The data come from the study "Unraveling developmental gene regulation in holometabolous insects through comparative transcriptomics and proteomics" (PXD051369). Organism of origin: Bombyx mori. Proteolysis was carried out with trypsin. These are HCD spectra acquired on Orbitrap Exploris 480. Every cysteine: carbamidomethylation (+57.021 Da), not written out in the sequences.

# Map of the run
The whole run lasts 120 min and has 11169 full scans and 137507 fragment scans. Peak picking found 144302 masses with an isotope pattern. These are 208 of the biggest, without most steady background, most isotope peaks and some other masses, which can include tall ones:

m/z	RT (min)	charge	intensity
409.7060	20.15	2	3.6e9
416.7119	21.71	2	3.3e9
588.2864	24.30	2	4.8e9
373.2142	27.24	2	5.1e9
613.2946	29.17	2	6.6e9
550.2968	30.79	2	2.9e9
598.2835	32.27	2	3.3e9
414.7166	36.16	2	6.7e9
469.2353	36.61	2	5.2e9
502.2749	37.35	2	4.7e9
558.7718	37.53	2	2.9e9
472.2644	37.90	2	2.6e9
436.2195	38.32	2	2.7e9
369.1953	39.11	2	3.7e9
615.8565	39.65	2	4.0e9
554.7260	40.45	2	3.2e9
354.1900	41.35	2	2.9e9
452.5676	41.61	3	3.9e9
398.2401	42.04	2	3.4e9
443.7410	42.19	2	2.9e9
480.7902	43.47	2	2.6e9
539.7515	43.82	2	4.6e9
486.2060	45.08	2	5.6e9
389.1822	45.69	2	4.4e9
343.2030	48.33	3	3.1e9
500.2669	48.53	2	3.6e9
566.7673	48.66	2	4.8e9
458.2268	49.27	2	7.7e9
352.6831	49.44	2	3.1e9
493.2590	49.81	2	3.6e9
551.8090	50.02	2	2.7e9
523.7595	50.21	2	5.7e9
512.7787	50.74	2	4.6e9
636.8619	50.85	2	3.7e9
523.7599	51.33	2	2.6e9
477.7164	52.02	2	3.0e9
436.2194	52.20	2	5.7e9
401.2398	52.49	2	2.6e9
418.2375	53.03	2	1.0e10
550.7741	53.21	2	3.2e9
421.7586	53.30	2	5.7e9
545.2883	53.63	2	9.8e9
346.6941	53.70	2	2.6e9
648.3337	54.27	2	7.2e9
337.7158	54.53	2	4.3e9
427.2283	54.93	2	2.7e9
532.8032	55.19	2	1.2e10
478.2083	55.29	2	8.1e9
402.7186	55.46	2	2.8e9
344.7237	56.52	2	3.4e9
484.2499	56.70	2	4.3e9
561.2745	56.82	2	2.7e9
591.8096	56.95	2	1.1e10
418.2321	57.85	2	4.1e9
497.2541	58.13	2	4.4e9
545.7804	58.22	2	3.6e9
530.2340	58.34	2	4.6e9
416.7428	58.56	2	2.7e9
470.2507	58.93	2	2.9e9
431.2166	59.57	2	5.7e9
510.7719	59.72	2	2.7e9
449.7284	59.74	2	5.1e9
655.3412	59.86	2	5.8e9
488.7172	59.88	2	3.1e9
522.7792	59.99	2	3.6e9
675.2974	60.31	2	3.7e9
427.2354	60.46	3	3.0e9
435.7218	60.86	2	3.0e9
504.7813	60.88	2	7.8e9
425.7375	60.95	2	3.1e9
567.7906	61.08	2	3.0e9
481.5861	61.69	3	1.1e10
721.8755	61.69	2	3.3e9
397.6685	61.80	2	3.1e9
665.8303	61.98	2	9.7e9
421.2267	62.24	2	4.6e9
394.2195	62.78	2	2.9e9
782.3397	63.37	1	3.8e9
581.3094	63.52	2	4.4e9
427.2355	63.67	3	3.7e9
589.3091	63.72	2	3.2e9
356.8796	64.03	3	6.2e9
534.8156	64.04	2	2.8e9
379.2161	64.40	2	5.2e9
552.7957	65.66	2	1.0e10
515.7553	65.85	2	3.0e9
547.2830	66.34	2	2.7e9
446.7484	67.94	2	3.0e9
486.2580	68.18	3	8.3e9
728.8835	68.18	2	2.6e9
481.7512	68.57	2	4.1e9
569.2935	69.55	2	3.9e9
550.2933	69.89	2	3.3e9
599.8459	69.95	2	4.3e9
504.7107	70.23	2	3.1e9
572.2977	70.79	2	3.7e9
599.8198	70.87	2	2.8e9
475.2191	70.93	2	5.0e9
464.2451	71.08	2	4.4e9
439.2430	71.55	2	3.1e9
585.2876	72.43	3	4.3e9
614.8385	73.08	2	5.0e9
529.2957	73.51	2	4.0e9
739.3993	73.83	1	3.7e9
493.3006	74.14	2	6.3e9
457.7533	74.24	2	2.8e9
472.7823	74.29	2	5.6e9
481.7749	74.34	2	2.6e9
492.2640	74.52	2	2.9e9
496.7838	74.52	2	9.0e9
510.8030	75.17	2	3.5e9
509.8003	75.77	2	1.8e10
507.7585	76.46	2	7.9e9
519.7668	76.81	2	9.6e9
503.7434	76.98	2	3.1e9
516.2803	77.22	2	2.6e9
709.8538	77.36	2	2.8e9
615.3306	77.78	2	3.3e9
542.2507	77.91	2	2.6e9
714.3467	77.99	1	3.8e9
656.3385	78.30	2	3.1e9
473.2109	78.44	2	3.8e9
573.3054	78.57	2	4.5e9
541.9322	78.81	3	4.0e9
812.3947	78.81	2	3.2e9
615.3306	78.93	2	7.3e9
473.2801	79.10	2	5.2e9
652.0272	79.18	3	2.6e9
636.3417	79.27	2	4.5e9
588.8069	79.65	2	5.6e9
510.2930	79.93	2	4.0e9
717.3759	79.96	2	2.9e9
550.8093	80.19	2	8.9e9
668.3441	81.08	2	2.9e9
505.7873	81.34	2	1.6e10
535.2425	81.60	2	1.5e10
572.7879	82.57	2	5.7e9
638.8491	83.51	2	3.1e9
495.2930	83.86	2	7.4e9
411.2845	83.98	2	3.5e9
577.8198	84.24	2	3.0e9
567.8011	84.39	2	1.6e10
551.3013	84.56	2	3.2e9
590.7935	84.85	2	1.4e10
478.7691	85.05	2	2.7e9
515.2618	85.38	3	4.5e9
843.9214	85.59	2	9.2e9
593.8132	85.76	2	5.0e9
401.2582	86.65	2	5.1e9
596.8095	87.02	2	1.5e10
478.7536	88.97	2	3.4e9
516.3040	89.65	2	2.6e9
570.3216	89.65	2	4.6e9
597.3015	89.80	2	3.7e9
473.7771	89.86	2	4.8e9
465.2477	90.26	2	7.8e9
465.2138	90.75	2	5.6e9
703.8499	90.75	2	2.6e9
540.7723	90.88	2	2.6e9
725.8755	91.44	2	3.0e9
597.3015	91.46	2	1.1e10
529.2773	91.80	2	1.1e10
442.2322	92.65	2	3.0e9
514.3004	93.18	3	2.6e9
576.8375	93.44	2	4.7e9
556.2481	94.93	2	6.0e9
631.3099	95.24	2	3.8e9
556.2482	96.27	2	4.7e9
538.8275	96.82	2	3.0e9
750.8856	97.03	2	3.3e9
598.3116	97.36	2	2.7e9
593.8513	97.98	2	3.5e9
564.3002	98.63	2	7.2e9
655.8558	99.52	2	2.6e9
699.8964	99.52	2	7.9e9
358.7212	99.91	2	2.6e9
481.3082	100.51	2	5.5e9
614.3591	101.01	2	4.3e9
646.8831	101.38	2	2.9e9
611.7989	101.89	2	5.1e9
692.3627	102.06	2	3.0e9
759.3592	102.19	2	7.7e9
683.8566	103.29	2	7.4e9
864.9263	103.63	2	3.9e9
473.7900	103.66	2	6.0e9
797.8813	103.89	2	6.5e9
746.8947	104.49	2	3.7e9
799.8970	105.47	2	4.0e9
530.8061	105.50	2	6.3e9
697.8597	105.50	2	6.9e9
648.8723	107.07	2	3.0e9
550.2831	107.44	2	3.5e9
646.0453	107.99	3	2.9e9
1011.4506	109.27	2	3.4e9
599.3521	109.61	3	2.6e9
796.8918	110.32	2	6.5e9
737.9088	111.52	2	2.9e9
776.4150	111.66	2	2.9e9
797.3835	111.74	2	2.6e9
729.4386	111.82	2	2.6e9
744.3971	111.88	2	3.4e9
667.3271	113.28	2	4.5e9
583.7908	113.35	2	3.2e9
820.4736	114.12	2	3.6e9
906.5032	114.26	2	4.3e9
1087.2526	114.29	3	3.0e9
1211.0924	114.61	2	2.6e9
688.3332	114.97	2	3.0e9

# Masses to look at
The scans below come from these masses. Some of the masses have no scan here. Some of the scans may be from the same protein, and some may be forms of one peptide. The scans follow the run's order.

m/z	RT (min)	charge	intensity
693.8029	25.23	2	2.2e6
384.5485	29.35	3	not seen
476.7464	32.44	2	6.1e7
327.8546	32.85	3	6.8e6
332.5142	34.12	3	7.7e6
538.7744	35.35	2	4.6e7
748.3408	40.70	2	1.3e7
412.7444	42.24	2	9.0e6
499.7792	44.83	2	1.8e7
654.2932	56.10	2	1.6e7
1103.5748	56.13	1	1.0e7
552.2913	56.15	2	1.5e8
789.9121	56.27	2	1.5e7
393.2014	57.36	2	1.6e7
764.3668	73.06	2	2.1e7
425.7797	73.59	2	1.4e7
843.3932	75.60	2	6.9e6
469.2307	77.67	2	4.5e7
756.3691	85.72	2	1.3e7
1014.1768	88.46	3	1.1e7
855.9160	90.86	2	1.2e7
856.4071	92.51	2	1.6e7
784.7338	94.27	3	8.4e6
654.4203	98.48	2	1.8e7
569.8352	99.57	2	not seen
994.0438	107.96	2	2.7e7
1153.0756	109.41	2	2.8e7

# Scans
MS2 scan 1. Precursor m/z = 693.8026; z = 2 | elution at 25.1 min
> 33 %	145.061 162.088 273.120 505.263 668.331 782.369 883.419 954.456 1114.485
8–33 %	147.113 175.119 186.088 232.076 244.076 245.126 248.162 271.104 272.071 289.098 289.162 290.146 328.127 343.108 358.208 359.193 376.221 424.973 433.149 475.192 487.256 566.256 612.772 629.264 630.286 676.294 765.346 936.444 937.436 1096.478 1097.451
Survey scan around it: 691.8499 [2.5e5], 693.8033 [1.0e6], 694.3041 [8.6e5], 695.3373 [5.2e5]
Ion assignments: [(147.113, "y1"), (248.162, "y2"), (376.221, "y3"), (505.263, "y4"), (668.331, "y5"), (782.369, "y6"), (883.419, "y7"), (954.456, "y8"), (1114.485, "y9"), (145.061, "b2"), (273.120, "b3"), (433.149, "b4"), (358.208, "y3-H2O"), (359.193, "y3-NH3"), (487.256, "y4-H2O"), (765.346, "y6-NH3"), (936.444, "y8-H2O"), (937.436, "y8-NH3"), (1096.478, "y9-H2O"), (1097.451, "y9-NH3"), (612.772, "y10-H2O^2+"), (245.126, "a3"), (186.088, "int(GQ)"), (232.076, "int(CA)"), (289.098, "int(QC)")]
Possible sequences:
1) SGQCATNYEQTK	confident, 99%

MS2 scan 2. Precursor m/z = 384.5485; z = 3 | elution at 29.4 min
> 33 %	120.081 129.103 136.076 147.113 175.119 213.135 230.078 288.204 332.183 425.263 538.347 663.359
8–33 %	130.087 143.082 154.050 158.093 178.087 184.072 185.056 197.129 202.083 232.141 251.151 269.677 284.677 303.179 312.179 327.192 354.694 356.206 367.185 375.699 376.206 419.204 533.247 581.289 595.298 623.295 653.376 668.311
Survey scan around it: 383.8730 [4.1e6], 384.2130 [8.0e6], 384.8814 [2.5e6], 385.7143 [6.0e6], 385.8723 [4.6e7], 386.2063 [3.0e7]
Ion assignments: [(175.119, "y1"), (312.179, "y2"), (425.263, "y3"), (213.135, "y3^2+"), (356.206, "b3"), (158.093, "y1-NH3")]
Possible sequences:
1) RQALEEIHR	probable, 95%

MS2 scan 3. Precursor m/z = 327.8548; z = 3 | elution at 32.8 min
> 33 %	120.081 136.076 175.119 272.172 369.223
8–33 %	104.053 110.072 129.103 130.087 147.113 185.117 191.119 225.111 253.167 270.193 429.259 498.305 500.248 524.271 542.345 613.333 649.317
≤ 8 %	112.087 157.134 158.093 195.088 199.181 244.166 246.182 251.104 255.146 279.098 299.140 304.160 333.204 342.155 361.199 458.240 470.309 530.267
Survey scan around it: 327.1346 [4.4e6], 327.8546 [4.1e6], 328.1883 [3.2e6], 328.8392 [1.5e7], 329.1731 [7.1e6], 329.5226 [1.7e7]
Ion assignments: [(175.119, "y1"), (272.172, "y2"), (369.223, "y3"), (185.117, "y3^2+"), (270.193, "b2"), (498.305, "b4"), (613.333, "b5"), (158.093, "y1-NH3"), (255.146, "y2-NH3"), (253.167, "b2-NH3"), (470.309, "a4"), (500.248, "int(RVED)"), (112.087, "imm. R-NH3")]
Possible sequences:
1) IRVEDPPR	confident, 99%

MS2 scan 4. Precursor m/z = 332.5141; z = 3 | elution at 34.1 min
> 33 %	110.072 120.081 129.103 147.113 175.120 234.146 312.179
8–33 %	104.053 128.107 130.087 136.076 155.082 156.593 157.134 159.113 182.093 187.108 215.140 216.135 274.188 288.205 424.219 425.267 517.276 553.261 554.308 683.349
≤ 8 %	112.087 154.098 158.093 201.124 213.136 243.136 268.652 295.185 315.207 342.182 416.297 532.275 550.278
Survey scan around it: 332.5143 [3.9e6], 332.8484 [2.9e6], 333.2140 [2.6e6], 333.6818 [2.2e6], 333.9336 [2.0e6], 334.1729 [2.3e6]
Compared with scan 2, the neutral mass is about 156.10 Da lighter. Shared peaks include scan 2's y1, y2, y3 and y3^2+.
Ion assignments: [(175.120, "y1"), (312.179, "y2"), (156.593, "y2^2+"), (425.267, "y3"), (213.136, "y3^2+"), (554.308, "y4"), (683.349, "y5"), (342.182, "y5^2+"), (158.093, "y1-NH3"), (268.652, "y4-H2O^2+"), (182.093, "b2-H2O"), (424.219, "b4-H2O"), (553.261, "b5-H2O"), (110.072, "imm. H"), (112.087, "imm. R-NH3")]
Possible sequences:
1) QALEEIHR	confident, 99%

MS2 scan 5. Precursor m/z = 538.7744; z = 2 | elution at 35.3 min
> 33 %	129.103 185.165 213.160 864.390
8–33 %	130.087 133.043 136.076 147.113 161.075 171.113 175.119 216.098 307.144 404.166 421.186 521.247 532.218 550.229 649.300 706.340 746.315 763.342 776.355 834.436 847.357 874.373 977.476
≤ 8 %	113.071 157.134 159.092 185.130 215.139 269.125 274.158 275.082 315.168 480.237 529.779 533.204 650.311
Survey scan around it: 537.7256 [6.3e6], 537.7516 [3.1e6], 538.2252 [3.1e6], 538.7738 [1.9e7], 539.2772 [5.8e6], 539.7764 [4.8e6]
Ion assignments: [(147.113, "y1"), (307.144, "y2"), (421.186, "y3"), (550.229, "y4"), (649.300, "y5"), (763.342, "y6"), (864.390, "y7"), (977.476, "y8"), (213.160, "b2"), (129.103, "y1-H2O"), (130.087, "y1-NH3"), (532.218, "y4-H2O"), (533.204, "y4-NH3"), (746.315, "y6-NH3"), (847.357, "y7-NH3"), (480.237, "y8-H2O^2+"), (185.165, "a2"), (215.139, "int(LT)"), (216.098, "int(TN)"), (275.082, "int(NC)"), (315.168, "int(TNV)"), (133.043, "imm. C(cam)")]
Possible sequences:
1) VLTNVENCK	confident, 99%

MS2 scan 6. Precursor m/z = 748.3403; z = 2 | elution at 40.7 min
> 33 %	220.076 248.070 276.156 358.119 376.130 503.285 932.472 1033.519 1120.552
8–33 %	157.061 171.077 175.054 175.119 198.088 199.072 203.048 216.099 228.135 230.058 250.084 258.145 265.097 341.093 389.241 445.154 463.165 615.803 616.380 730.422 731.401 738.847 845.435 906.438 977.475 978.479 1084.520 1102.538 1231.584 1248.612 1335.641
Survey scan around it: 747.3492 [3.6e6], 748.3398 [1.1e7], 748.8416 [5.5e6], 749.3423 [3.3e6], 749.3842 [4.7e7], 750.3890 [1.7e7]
Ion assignments: [(276.156, "y2"), (389.241, "y3"), (503.285, "y4"), (845.435, "y7"), (932.472, "y8"), (1033.519, "y9"), (1120.552, "y10"), (1248.612, "y11"), (1335.641, "y12"), (248.070, "b2"), (376.130, "b3"), (463.165, "b4"), (258.145, "y2-H2O"), (1102.538, "y10-H2O"), (1231.584, "y11-NH3"), (615.803, "y11-H2O^2+"), (230.058, "b2-H2O"), (358.119, "b3-H2O"), (445.154, "b4-H2O"), (220.076, "a2"), (198.088, "int(SQ-H2O)"), (216.099, "int(SQ)"), (228.135, "int(NL)")]
Possible sequences:
1) CSQSTSDNLNIEK	confident, 99%

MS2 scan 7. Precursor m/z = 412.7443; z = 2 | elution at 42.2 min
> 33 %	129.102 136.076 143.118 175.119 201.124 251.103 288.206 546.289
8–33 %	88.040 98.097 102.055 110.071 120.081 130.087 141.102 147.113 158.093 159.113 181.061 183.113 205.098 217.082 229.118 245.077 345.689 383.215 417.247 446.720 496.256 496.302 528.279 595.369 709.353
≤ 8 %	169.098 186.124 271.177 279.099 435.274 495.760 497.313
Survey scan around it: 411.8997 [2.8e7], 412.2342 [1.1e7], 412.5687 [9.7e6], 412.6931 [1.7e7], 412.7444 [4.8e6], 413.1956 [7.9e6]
Ion assignments: [(175.119, "y1"), (383.215, "y3"), (496.302, "y4"), (595.369, "y5"), (229.118, "b2"), (158.093, "y1-NH3"), (88.040, "a1"), (201.124, "a2"), (110.071, "imm. H")]
Possible sequences:
1) DLVLHAR as its M+1 isotope	probable, 95%

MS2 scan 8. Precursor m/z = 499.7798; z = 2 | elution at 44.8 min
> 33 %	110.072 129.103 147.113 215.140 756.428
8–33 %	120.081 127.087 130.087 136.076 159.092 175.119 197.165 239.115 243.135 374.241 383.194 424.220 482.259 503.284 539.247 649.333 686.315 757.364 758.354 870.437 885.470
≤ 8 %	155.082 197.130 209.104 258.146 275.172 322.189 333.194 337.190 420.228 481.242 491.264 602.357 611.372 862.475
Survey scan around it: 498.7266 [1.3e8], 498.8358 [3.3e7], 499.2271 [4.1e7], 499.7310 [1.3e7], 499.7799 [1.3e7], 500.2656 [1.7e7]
Ion assignments: [(147.113, "y1"), (275.172, "y2"), (374.241, "y3"), (503.284, "y4"), (602.357, "y5"), (756.428, "y7"), (885.470, "y8"), (243.135, "b2"), (129.103, "y1-H2O"), (130.087, "y1-NH3"), (258.146, "y2-NH3"), (215.140, "a2"), (491.264, "prec-NH3^2+"), (383.194, "int(EGPV)")]
Possible sequences:
1) LEGPVEVQK	confident, 99%

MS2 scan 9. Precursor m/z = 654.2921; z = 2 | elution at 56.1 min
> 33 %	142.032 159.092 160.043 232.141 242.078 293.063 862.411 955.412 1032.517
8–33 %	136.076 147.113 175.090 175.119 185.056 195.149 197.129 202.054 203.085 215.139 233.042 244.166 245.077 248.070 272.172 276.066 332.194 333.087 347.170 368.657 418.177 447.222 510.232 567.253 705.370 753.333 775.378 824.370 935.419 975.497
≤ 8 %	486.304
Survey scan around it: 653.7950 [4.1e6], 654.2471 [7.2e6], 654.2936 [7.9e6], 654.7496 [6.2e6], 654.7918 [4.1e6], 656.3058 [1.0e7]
Ion assignments: [(175.119, "y1"), (272.172, "y2"), (486.304, "y4"), (775.378, "y6"), (862.411, "y7"), (975.497, "y8"), (1032.517, "y9"), (276.066, "b2"), (333.087, "b3"), (248.070, "a2"), (418.177, "int(CGIS)")]
Possible sequences:
1) DCGISCETIPR	confident, 99%

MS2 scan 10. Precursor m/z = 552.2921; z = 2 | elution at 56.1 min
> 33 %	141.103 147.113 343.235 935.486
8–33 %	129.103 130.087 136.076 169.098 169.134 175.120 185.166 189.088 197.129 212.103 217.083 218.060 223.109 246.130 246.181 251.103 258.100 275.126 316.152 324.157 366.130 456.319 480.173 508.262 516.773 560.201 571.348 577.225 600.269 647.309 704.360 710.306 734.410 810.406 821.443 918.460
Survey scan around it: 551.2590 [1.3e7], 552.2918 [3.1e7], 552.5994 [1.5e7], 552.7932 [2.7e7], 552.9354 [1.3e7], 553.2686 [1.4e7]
Ion assignments: [(147.113, "y1"), (246.181, "y2"), (343.235, "y3"), (456.319, "y4"), (571.348, "y5"), (734.410, "y6"), (821.443, "y7"), (935.486, "y8"), (516.773, "y9^2+"), (169.098, "b2"), (129.103, "y1-H2O"), (130.087, "y1-NH3"), (918.460, "y8-NH3"), (508.262, "y9-NH3^2+"), (141.103, "a2"), (169.134, "int(PV-CO)"), (197.129, "int(PV)"), (212.103, "int(PN)"), (223.109, "int(SY-CO)"), (251.103, "int(SY)"), (366.130, "int(SYD)"), (480.173, "int(NSYD)"), (577.225, "int(PNSYD)"), (136.076, "imm. Y")]
Possible sequences:
1) APNSYDIPVK	confident, 99%

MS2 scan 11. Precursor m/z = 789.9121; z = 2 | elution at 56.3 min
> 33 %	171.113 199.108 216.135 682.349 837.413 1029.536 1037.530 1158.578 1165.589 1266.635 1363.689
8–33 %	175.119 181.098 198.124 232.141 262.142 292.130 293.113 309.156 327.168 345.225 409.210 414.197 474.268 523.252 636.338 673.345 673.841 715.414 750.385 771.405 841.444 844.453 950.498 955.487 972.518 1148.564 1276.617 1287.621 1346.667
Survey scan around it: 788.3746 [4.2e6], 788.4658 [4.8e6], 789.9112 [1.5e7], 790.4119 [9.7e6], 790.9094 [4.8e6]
Ion assignments: [(262.142, "y2"), (409.210, "y3"), (523.252, "y4"), (636.338, "y5"), (750.385, "y6"), (837.413, "y7"), (950.498, "y8"), (1037.530, "y9"), (1165.589, "y10"), (1266.635, "y11"), (1363.689, "y12"), (682.349, "y12^2+"), (216.135, "b2"), (1148.564, "y10-NH3"), (1346.667, "y12-NH3"), (673.345, "y12-H2O^2+"), (673.841, "y12-NH3^2+"), (198.124, "b2-H2O"), (199.108, "b2-NH3"), (309.156, "int(PTQ-H2O)"), (327.168, "int(PTQ)"), (414.197, "int(PTQS)")]
Possible sequences:
1) SKPTQSLSNLNFDK	confident, 99%
Another precursor seems to contribute: GAYEEGQEQLEAVR/2 at m/z 789.87, with y1 175.119, b3 292.130, y3 345.225, y4 474.268, y6 715.414, y7 844.453, y8 972.518, y9 1029.536, y10 1158.578, y11 1287.621

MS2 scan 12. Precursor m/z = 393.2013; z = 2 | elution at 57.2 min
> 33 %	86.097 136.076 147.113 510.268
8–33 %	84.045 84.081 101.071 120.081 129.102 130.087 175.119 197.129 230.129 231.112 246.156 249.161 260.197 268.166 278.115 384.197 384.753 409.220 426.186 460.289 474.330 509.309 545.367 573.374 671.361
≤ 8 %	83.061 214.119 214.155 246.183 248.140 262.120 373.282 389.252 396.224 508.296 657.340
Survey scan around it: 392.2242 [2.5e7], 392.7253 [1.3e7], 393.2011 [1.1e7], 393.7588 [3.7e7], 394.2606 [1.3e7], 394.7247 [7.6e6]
Ion assignments: no assignments
Possible sequences: no confident match

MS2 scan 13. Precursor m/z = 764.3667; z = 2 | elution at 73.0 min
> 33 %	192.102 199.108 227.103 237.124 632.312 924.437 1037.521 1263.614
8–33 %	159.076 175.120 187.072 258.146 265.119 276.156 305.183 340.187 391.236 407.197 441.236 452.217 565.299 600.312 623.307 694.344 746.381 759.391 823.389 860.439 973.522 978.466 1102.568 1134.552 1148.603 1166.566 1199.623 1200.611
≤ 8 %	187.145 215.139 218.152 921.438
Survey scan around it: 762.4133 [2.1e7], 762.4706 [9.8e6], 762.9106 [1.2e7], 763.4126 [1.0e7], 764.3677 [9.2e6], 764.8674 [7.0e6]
Ion assignments: [(218.152, "y2"), (305.183, "y3"), (452.217, "y4"), (565.299, "y5"), (694.344, "y6"), (823.389, "y7"), (924.437, "y8"), (1037.521, "y9"), (1166.566, "y10"), (1263.614, "y11"), (632.312, "y11^2+"), (265.119, "b2"), (759.391, "y7-CH4SO"), (860.439, "y8-CH4SO"), (973.522, "y9-CH4SO"), (1102.568, "y10-CH4SO"), (1199.623, "y11-CH4SO"), (600.312, "y11-CH4SO^2+"), (623.307, "y11-H2O^2+"), (237.124, "a2"), (159.076, "int(SA)"), (187.145, "int(LT-CO)"), (199.108, "int(TP)"), (215.139, "int(LT)"), (227.103, "int(PE)"), (340.187, "int(PEL)"), (441.236, "int(TPEL)")]
Possible sequences:
1) YTPELTEELM(ox)SAK	confident, 99%

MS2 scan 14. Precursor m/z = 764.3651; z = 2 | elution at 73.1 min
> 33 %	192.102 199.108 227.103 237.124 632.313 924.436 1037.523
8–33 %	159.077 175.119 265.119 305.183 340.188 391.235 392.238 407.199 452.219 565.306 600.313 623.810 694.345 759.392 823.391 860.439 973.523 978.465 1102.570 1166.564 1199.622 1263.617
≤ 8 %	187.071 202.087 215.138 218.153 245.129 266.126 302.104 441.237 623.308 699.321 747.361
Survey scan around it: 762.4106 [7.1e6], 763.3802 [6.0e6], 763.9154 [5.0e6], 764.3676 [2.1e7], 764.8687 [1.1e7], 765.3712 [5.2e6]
The same precursor as scan 13 and at about the same time. Recurring here: that scan's y5, y6, y7, y8, y9, y10, y11 and y11^2+.
Ion assignments: [(218.153, "y2"), (305.183, "y3"), (452.219, "y4"), (565.306, "y5"), (694.345, "y6"), (823.391, "y7"), (924.436, "y8"), (1037.523, "y9"), (1166.564, "y10"), (1263.617, "y11"), (632.313, "y11^2+"), (265.119, "b2"), (759.392, "y7-CH4SO"), (860.439, "y8-CH4SO"), (973.523, "y9-CH4SO"), (1102.570, "y10-CH4SO"), (1199.622, "y11-CH4SO"), (600.313, "y11-CH4SO^2+"), (623.308, "y11-H2O^2+"), (237.124, "a2"), (159.077, "int(SA)"), (199.108, "int(TP)"), (215.138, "int(LT)"), (227.103, "int(PE)"), (340.188, "int(PEL)"), (441.237, "int(TPEL)"), (699.321, "int(PELTEE)"), (623.810, "y11-H2O^2+ iso1")]
Possible sequences:
1) YTPELTEELM(ox)SAK	confident, 99%

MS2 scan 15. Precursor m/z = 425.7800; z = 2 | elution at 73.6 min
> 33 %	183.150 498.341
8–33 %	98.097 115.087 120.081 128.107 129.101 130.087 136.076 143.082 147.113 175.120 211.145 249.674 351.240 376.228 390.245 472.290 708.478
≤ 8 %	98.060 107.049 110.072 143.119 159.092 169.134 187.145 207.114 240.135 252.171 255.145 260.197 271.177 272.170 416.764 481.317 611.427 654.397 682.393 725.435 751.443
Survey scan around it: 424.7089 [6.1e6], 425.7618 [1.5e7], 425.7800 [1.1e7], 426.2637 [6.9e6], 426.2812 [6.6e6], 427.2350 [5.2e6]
Ion assignments: [(175.120, "y1"), (498.341, "y4"), (249.674, "y4^2+"), (611.427, "y5"), (708.478, "y6"), (143.082, "b2"), (240.135, "b3"), (271.177, "y2-NH3"), (481.317, "y4-NH3"), (115.087, "a2")]
Possible sequences:
1) AAPIPIIR	likely, 70%
2) none of these	unlikely, 30%

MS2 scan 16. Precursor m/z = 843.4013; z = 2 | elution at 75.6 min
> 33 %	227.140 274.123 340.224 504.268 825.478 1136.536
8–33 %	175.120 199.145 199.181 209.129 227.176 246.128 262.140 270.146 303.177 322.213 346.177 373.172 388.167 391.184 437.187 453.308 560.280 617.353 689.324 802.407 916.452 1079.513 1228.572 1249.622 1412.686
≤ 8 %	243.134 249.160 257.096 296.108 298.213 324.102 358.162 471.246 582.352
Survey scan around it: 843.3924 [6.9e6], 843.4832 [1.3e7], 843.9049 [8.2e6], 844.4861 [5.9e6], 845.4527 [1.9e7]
Ion assignments: [(175.120, "y1"), (303.177, "y2"), (560.280, "y4"), (689.324, "y5"), (802.407, "y6"), (916.452, "y7"), (1079.513, "y8"), (1136.536, "y9"), (1249.622, "y10"), (1412.686, "y11"), (274.123, "b2"), (437.187, "b3"), (246.128, "a2")]
Possible sequences:
1) LCYIGYNIEQEQR	confident, 99%

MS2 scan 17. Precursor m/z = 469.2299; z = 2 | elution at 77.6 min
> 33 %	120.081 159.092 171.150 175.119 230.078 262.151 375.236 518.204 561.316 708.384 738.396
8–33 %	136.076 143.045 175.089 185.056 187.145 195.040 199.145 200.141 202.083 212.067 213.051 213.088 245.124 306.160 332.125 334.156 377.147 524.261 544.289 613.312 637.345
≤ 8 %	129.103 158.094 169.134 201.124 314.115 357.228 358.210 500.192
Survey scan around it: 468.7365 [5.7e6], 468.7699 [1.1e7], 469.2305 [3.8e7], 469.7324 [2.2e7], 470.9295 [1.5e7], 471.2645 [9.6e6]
Ion assignments: [(175.119, "y1"), (262.151, "y2"), (375.236, "y3"), (561.316, "y4"), (708.384, "y5"), (230.078, "b2"), (377.147, "b3"), (158.094, "y1-NH3"), (245.124, "y2-NH3"), (357.228, "y3-H2O"), (358.210, "y3-NH3"), (544.289, "y4-NH3"), (212.067, "b2-H2O"), (213.051, "b2-NH3"), (202.083, "a2"), (201.124, "int(LS)"), (306.160, "int(FW-CO)"), (334.156, "int(FW)"), (120.081, "imm. F"), (159.092, "imm. W")]
Possible sequences:
1) DNFWLSR	confident, 99%

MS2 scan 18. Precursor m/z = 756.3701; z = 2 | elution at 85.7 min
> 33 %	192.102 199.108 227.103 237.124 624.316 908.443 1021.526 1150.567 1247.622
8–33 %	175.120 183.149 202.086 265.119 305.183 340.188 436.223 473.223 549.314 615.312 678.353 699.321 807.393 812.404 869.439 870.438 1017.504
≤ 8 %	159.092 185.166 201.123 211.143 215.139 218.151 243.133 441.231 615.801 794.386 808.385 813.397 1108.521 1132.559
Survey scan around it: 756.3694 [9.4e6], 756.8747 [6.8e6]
Compared with scan 14, this peptide measures about 15.99 Da lighter. Shared peaks include that scan's b2, y2 and y3. Moved by the same mass: scan 14's y4 to 436.223, y5 to 549.314, y6 to 678.353, y7 to 807.393, y8 to 908.443.
Ion assignments: [(218.151, "y2"), (305.183, "y3"), (436.223, "y4"), (549.314, "y5"), (678.353, "y6"), (807.393, "y7"), (908.443, "y8"), (1021.526, "y9"), (1150.567, "y10"), (1247.622, "y11"), (624.316, "y11^2+"), (265.119, "b2"), (201.123, "y2-NH3"), (1132.559, "y10-H2O"), (615.312, "y11-H2O^2+"), (615.801, "y11-NH3^2+"), (237.124, "a2"), (199.108, "int(TP)"), (215.139, "int(LT)"), (227.103, "int(PE)"), (243.133, "int(EL)"), (340.188, "int(PEL)"), (473.223, "int(ELTE)"), (699.321, "int(PELTEE)")]
Possible sequences:
1) YTPELTEELMSAK	confident, 99%

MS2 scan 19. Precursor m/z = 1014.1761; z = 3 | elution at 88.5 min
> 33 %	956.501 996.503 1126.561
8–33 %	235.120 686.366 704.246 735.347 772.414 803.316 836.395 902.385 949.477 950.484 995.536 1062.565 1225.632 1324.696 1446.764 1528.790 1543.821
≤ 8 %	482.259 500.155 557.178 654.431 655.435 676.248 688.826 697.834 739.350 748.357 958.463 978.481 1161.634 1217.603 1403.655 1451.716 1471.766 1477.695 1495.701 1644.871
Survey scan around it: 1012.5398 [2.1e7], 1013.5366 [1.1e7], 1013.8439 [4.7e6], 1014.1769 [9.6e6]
Ion assignments: [(735.347, "y6"), (836.395, "y7"), (949.477, "y8"), (1062.565, "y9"), (1161.634, "y10"), (1446.764, "y13"), (1543.821, "y14"), (772.414, "y14^2+"), (1644.871, "y15"), (235.120, "b2"), (697.834, "b12^2+"), (1495.701, "b13"), (748.357, "b13^2+"), (688.826, "b12-H2O^2+"), (1477.695, "b13-H2O"), (739.350, "b13-H2O^2+"), (482.259, "int(PPSTV)"), (950.484, "y8 iso1")]
Possible sequences:
1) HPGTPQYFLSHETPPSTVLLTPTCTTR as its M+2 isotope	probable, 90%

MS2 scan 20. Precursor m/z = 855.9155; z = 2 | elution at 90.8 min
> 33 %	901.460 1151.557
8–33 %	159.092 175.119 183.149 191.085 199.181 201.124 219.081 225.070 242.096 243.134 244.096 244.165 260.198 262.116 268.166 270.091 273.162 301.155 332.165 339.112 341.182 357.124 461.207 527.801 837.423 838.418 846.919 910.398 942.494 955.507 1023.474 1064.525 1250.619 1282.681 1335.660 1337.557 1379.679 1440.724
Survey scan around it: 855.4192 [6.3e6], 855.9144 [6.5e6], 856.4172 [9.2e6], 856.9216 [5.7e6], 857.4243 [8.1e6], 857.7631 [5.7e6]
Ion assignments: [(175.119, "y1"), (901.460, "y8"), (1064.525, "y9"), (1151.557, "y10"), (1250.619, "y11"), (1379.679, "y12"), (219.081, "b2"), (332.165, "b3"), (461.207, "b4"), (191.085, "a2"), (243.134, "int(LE)"), (244.096, "int(EN)")]
Possible sequences:
1) SMLEVSYPMENGVVR	confident, 99%

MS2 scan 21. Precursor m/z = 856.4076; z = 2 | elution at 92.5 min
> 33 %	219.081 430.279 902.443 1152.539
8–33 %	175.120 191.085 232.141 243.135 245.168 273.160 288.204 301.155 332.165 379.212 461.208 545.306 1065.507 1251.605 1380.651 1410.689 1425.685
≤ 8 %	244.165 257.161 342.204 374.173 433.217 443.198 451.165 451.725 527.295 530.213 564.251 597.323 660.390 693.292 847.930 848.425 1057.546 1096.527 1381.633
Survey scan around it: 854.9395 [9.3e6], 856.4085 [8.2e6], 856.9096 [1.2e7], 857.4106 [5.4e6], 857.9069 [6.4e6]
Relative to scan 20, the neutral mass is about 0.98 Da heavier. Shared peaks include scan 20's b2, b3, b4 and y1. Moved by the same mass: that scan's y8 to 902.443, y9 to 1065.507, y10 to 1152.539, y11 to 1251.605, y12 to 1380.651.
Ion assignments: [(175.120, "y1"), (430.279, "y4"), (545.306, "y5"), (902.443, "y8"), (451.725, "y8^2+"), (1065.507, "y9"), (1152.539, "y10"), (1251.605, "y11"), (1380.651, "y12"), (219.081, "b2"), (332.165, "b3"), (461.208, "b4"), (257.161, "y2-NH3"), (443.198, "b4-H2O"), (191.085, "a2"), (243.135, "int(LE)"), (342.204, "int(LEV)"), (374.173, "int(MLE)")]
Possible sequences:
1) SMLEVSYPMEN(deam)GVVR	confident, 99%

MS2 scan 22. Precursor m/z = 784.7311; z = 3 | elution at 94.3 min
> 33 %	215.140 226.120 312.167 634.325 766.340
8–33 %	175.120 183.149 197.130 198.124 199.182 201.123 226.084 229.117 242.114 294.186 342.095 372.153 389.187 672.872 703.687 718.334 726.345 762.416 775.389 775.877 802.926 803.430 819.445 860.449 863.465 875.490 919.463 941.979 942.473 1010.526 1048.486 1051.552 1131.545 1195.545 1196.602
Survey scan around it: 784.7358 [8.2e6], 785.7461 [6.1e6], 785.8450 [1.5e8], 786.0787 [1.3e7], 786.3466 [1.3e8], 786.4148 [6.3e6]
Ion assignments: [(294.186, "y2"), (634.325, "y5"), (762.416, "y6"), (875.490, "y7"), (802.926, "y16^2+"), (860.449, "y17^2+"), (941.979, "y18^2+"), (215.140, "a2"), (242.114, "int(GPS)"), (389.187, "int(PQY)"), (803.430, "y16^2+ iso1"), (942.473, "y18^2+ iso1")]
Possible sequences:
1) ELPQYN(deam)GGFGGPSGLLKPNEFK as its M+2 isotope	probable, 90%

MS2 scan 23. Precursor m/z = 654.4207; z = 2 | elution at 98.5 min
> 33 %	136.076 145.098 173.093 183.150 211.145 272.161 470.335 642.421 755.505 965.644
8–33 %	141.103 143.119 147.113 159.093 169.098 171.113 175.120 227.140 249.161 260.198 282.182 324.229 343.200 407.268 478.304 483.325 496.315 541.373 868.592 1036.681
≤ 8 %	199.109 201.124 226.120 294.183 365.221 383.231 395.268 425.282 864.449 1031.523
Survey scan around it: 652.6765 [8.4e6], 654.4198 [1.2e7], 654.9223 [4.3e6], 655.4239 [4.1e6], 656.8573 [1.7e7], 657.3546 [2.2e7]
Ion assignments: [(147.113, "y1"), (260.198, "y2"), (470.335, "y4"), (541.373, "y5"), (642.421, "y6"), (755.505, "y7"), (868.592, "y8"), (965.644, "y9"), (483.325, "y9^2+"), (1036.681, "y10"), (173.093, "b2"), (272.161, "b3"), (343.200, "b4"), (145.098, "a2"), (141.103, "int(AP-CO)"), (143.119, "int(AV-CO)"), (169.098, "int(AP)"), (171.113, "int(AV)"), (183.150, "int(PI-CO)"), (211.145, "int(PI)"), (282.182, "int(API)"), (324.229, "int(PII)"), (383.231, "int(ITAP)"), (395.268, "int(APII)"), (496.315, "int(PIITA)")]
Possible sequences:
1) TAVAPIITAPIIK	confident, 99%

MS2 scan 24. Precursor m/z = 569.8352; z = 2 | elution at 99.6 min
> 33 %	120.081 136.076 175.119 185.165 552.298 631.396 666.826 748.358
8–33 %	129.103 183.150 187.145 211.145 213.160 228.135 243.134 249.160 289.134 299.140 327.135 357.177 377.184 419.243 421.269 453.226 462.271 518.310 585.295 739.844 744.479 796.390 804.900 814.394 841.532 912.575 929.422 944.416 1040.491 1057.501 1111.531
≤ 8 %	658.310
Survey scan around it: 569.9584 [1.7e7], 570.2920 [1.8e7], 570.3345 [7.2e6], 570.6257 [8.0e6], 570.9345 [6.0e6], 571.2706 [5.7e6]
Ion assignments: [(419.243, "y3"), (518.310, "y4"), (631.396, "y5"), (744.479, "y6"), (841.532, "y7"), (421.269, "y7^2+"), (912.575, "y8"), (377.184, "b4-H2O"), (120.081, "imm. F")]
Possible sequences:
1) EPAPLIVFRP	confident, 99%

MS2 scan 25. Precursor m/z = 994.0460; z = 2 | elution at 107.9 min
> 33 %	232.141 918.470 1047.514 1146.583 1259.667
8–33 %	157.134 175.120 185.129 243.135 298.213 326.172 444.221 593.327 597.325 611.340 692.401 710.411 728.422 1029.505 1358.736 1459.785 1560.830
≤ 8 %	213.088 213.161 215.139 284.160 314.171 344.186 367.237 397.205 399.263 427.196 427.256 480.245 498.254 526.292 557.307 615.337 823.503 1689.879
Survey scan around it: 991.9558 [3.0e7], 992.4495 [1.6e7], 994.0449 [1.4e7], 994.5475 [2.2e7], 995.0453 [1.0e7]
Ion assignments: [(175.120, "y1"), (232.141, "y2"), (444.221, "y4"), (557.307, "y5"), (918.470, "y8"), (1047.514, "y9"), (1146.583, "y10"), (1259.667, "y11"), (1358.736, "y12"), (1459.785, "y13"), (1560.830, "y14"), (1689.879, "y15"), (185.129, "b2"), (298.213, "b3"), (427.256, "b4"), (728.422, "b7"), (427.196, "y4-NH3"), (1029.505, "y9-H2O"), (611.340, "b6-H2O"), (710.411, "b7-H2O"), (823.503, "b8-H2O"), (157.134, "a2"), (399.263, "a4"), (213.088, "int(PD)"), (213.161, "int(VL)"), (215.139, "int(TL)"), (243.135, "int(LE)"), (314.171, "int(ALE)"), (326.172, "int(VEP)")]
Possible sequences:
1) LALETTVLVEPYTLPDGR	confident, 99%

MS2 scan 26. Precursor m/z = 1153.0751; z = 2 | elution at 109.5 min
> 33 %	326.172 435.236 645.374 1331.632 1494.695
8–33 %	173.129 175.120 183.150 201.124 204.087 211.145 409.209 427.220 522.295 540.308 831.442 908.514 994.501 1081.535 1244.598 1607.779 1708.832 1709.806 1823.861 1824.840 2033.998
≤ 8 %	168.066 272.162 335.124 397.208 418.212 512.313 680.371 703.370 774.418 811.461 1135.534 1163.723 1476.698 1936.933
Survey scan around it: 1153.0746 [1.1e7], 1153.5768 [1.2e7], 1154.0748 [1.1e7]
Ion assignments: no assignments
Possible sequences: unidentified

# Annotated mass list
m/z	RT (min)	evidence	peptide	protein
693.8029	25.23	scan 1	SGQCATNYEQTK	CB10
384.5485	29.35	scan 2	RQALEEIHR	Uncharacterized protein (A0A8R1WG88)
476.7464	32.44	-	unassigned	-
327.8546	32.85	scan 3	IRVEDPPR	Actin-related protein 2 (A0A8R2RAI0)
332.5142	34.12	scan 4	QALEEIHR	Uncharacterized protein (A0A8R1WG88)
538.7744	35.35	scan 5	VLTNVENCK	CB10
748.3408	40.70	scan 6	CSQSTSDNLNIEK	CB10
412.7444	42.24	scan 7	DLVLHAR as its M+1 isotope	Uncharacterized protein (A0A8R1WG88)
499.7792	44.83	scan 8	LEGPVEVQK	DUF4794 domain-containing protein (A0A8R1WM36)
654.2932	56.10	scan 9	DCGISCETIPR	Uncharacterized protein (A0A8R1WG88)
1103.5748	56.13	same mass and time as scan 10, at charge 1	APNSYDIPVK	CB10
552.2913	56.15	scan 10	APNSYDIPVK	CB10
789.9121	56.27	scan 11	SKPTQSLSNLNFDK	CB10
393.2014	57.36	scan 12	unassigned	-
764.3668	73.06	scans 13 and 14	YTPELTEELM(ox)SAK	Uncharacterized protein (A0A8R1WG88)
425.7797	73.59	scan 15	AAPIPIIR (uncertain)	CPG41, if the peptide is right
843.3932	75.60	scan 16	LCYIGYNIEQEQR	Actin-related protein 2 (A0A8R2RAI0)
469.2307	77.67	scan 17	DNFWLSR	Actin-related protein 2 (A0A8R2RAI0)
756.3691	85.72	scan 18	YTPELTEELMSAK	Uncharacterized protein (A0A8R1WG88)
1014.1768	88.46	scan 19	HPGTPQYFLSHETPPSTVLLTPTCTTR as its M+2 isotope	CB10
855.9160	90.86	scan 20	SMLEVSYPMENGVVR	Actin-related protein 2 (A0A8R2RAI0)
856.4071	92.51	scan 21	SMLEVSYPMEN(deam)GVVR	Actin-related protein 2 (A0A8R2RAI0)
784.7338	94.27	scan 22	ELPQYN(deam)GGFGGPSGLLKPNEFK as its M+2 isotope	CB10
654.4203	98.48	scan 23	TAVAPIITAPIIK	CPG41
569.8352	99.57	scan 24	EPAPLIVFRP	DUF4794 domain-containing protein (A0A8R1WM36)
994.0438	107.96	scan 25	LALETTVLVEPYTLPDGR	Actin-related protein 2 (A0A8R2RAI0)
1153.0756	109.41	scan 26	unassigned	-

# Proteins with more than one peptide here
- Scans 1, 5, 6, 10, 11, 19 and 22: 7 peptides of Wing disc-specific protein (CB10, Q8WPH2). These scans cover residues 312-324, 338-382, 646-672 and 892-913 of its 1155 residues.
- Scans 2, 4, 7, 9, 13, 14 and 18: 5 peptides of Uncharacterized protein (A0A8R1WG88). These scans cover residues 47-59, 164-174, 180-188 and 202-208 of its 235 residues.
- Scans 3, 16, 17, 20, 21 and 25: 5 peptides of Actin-related protein 2 (A0A8R2RAI0). These scans cover residues 71-85, 225-255, 347-354 and 374-380 of its 399 residues.
- Scans 8 and 24: 2 peptides of DUF4794 domain-containing protein (101739955, A0A8R1WM36). These scans cover residues 137-145 and 183-192 of its 192 residues.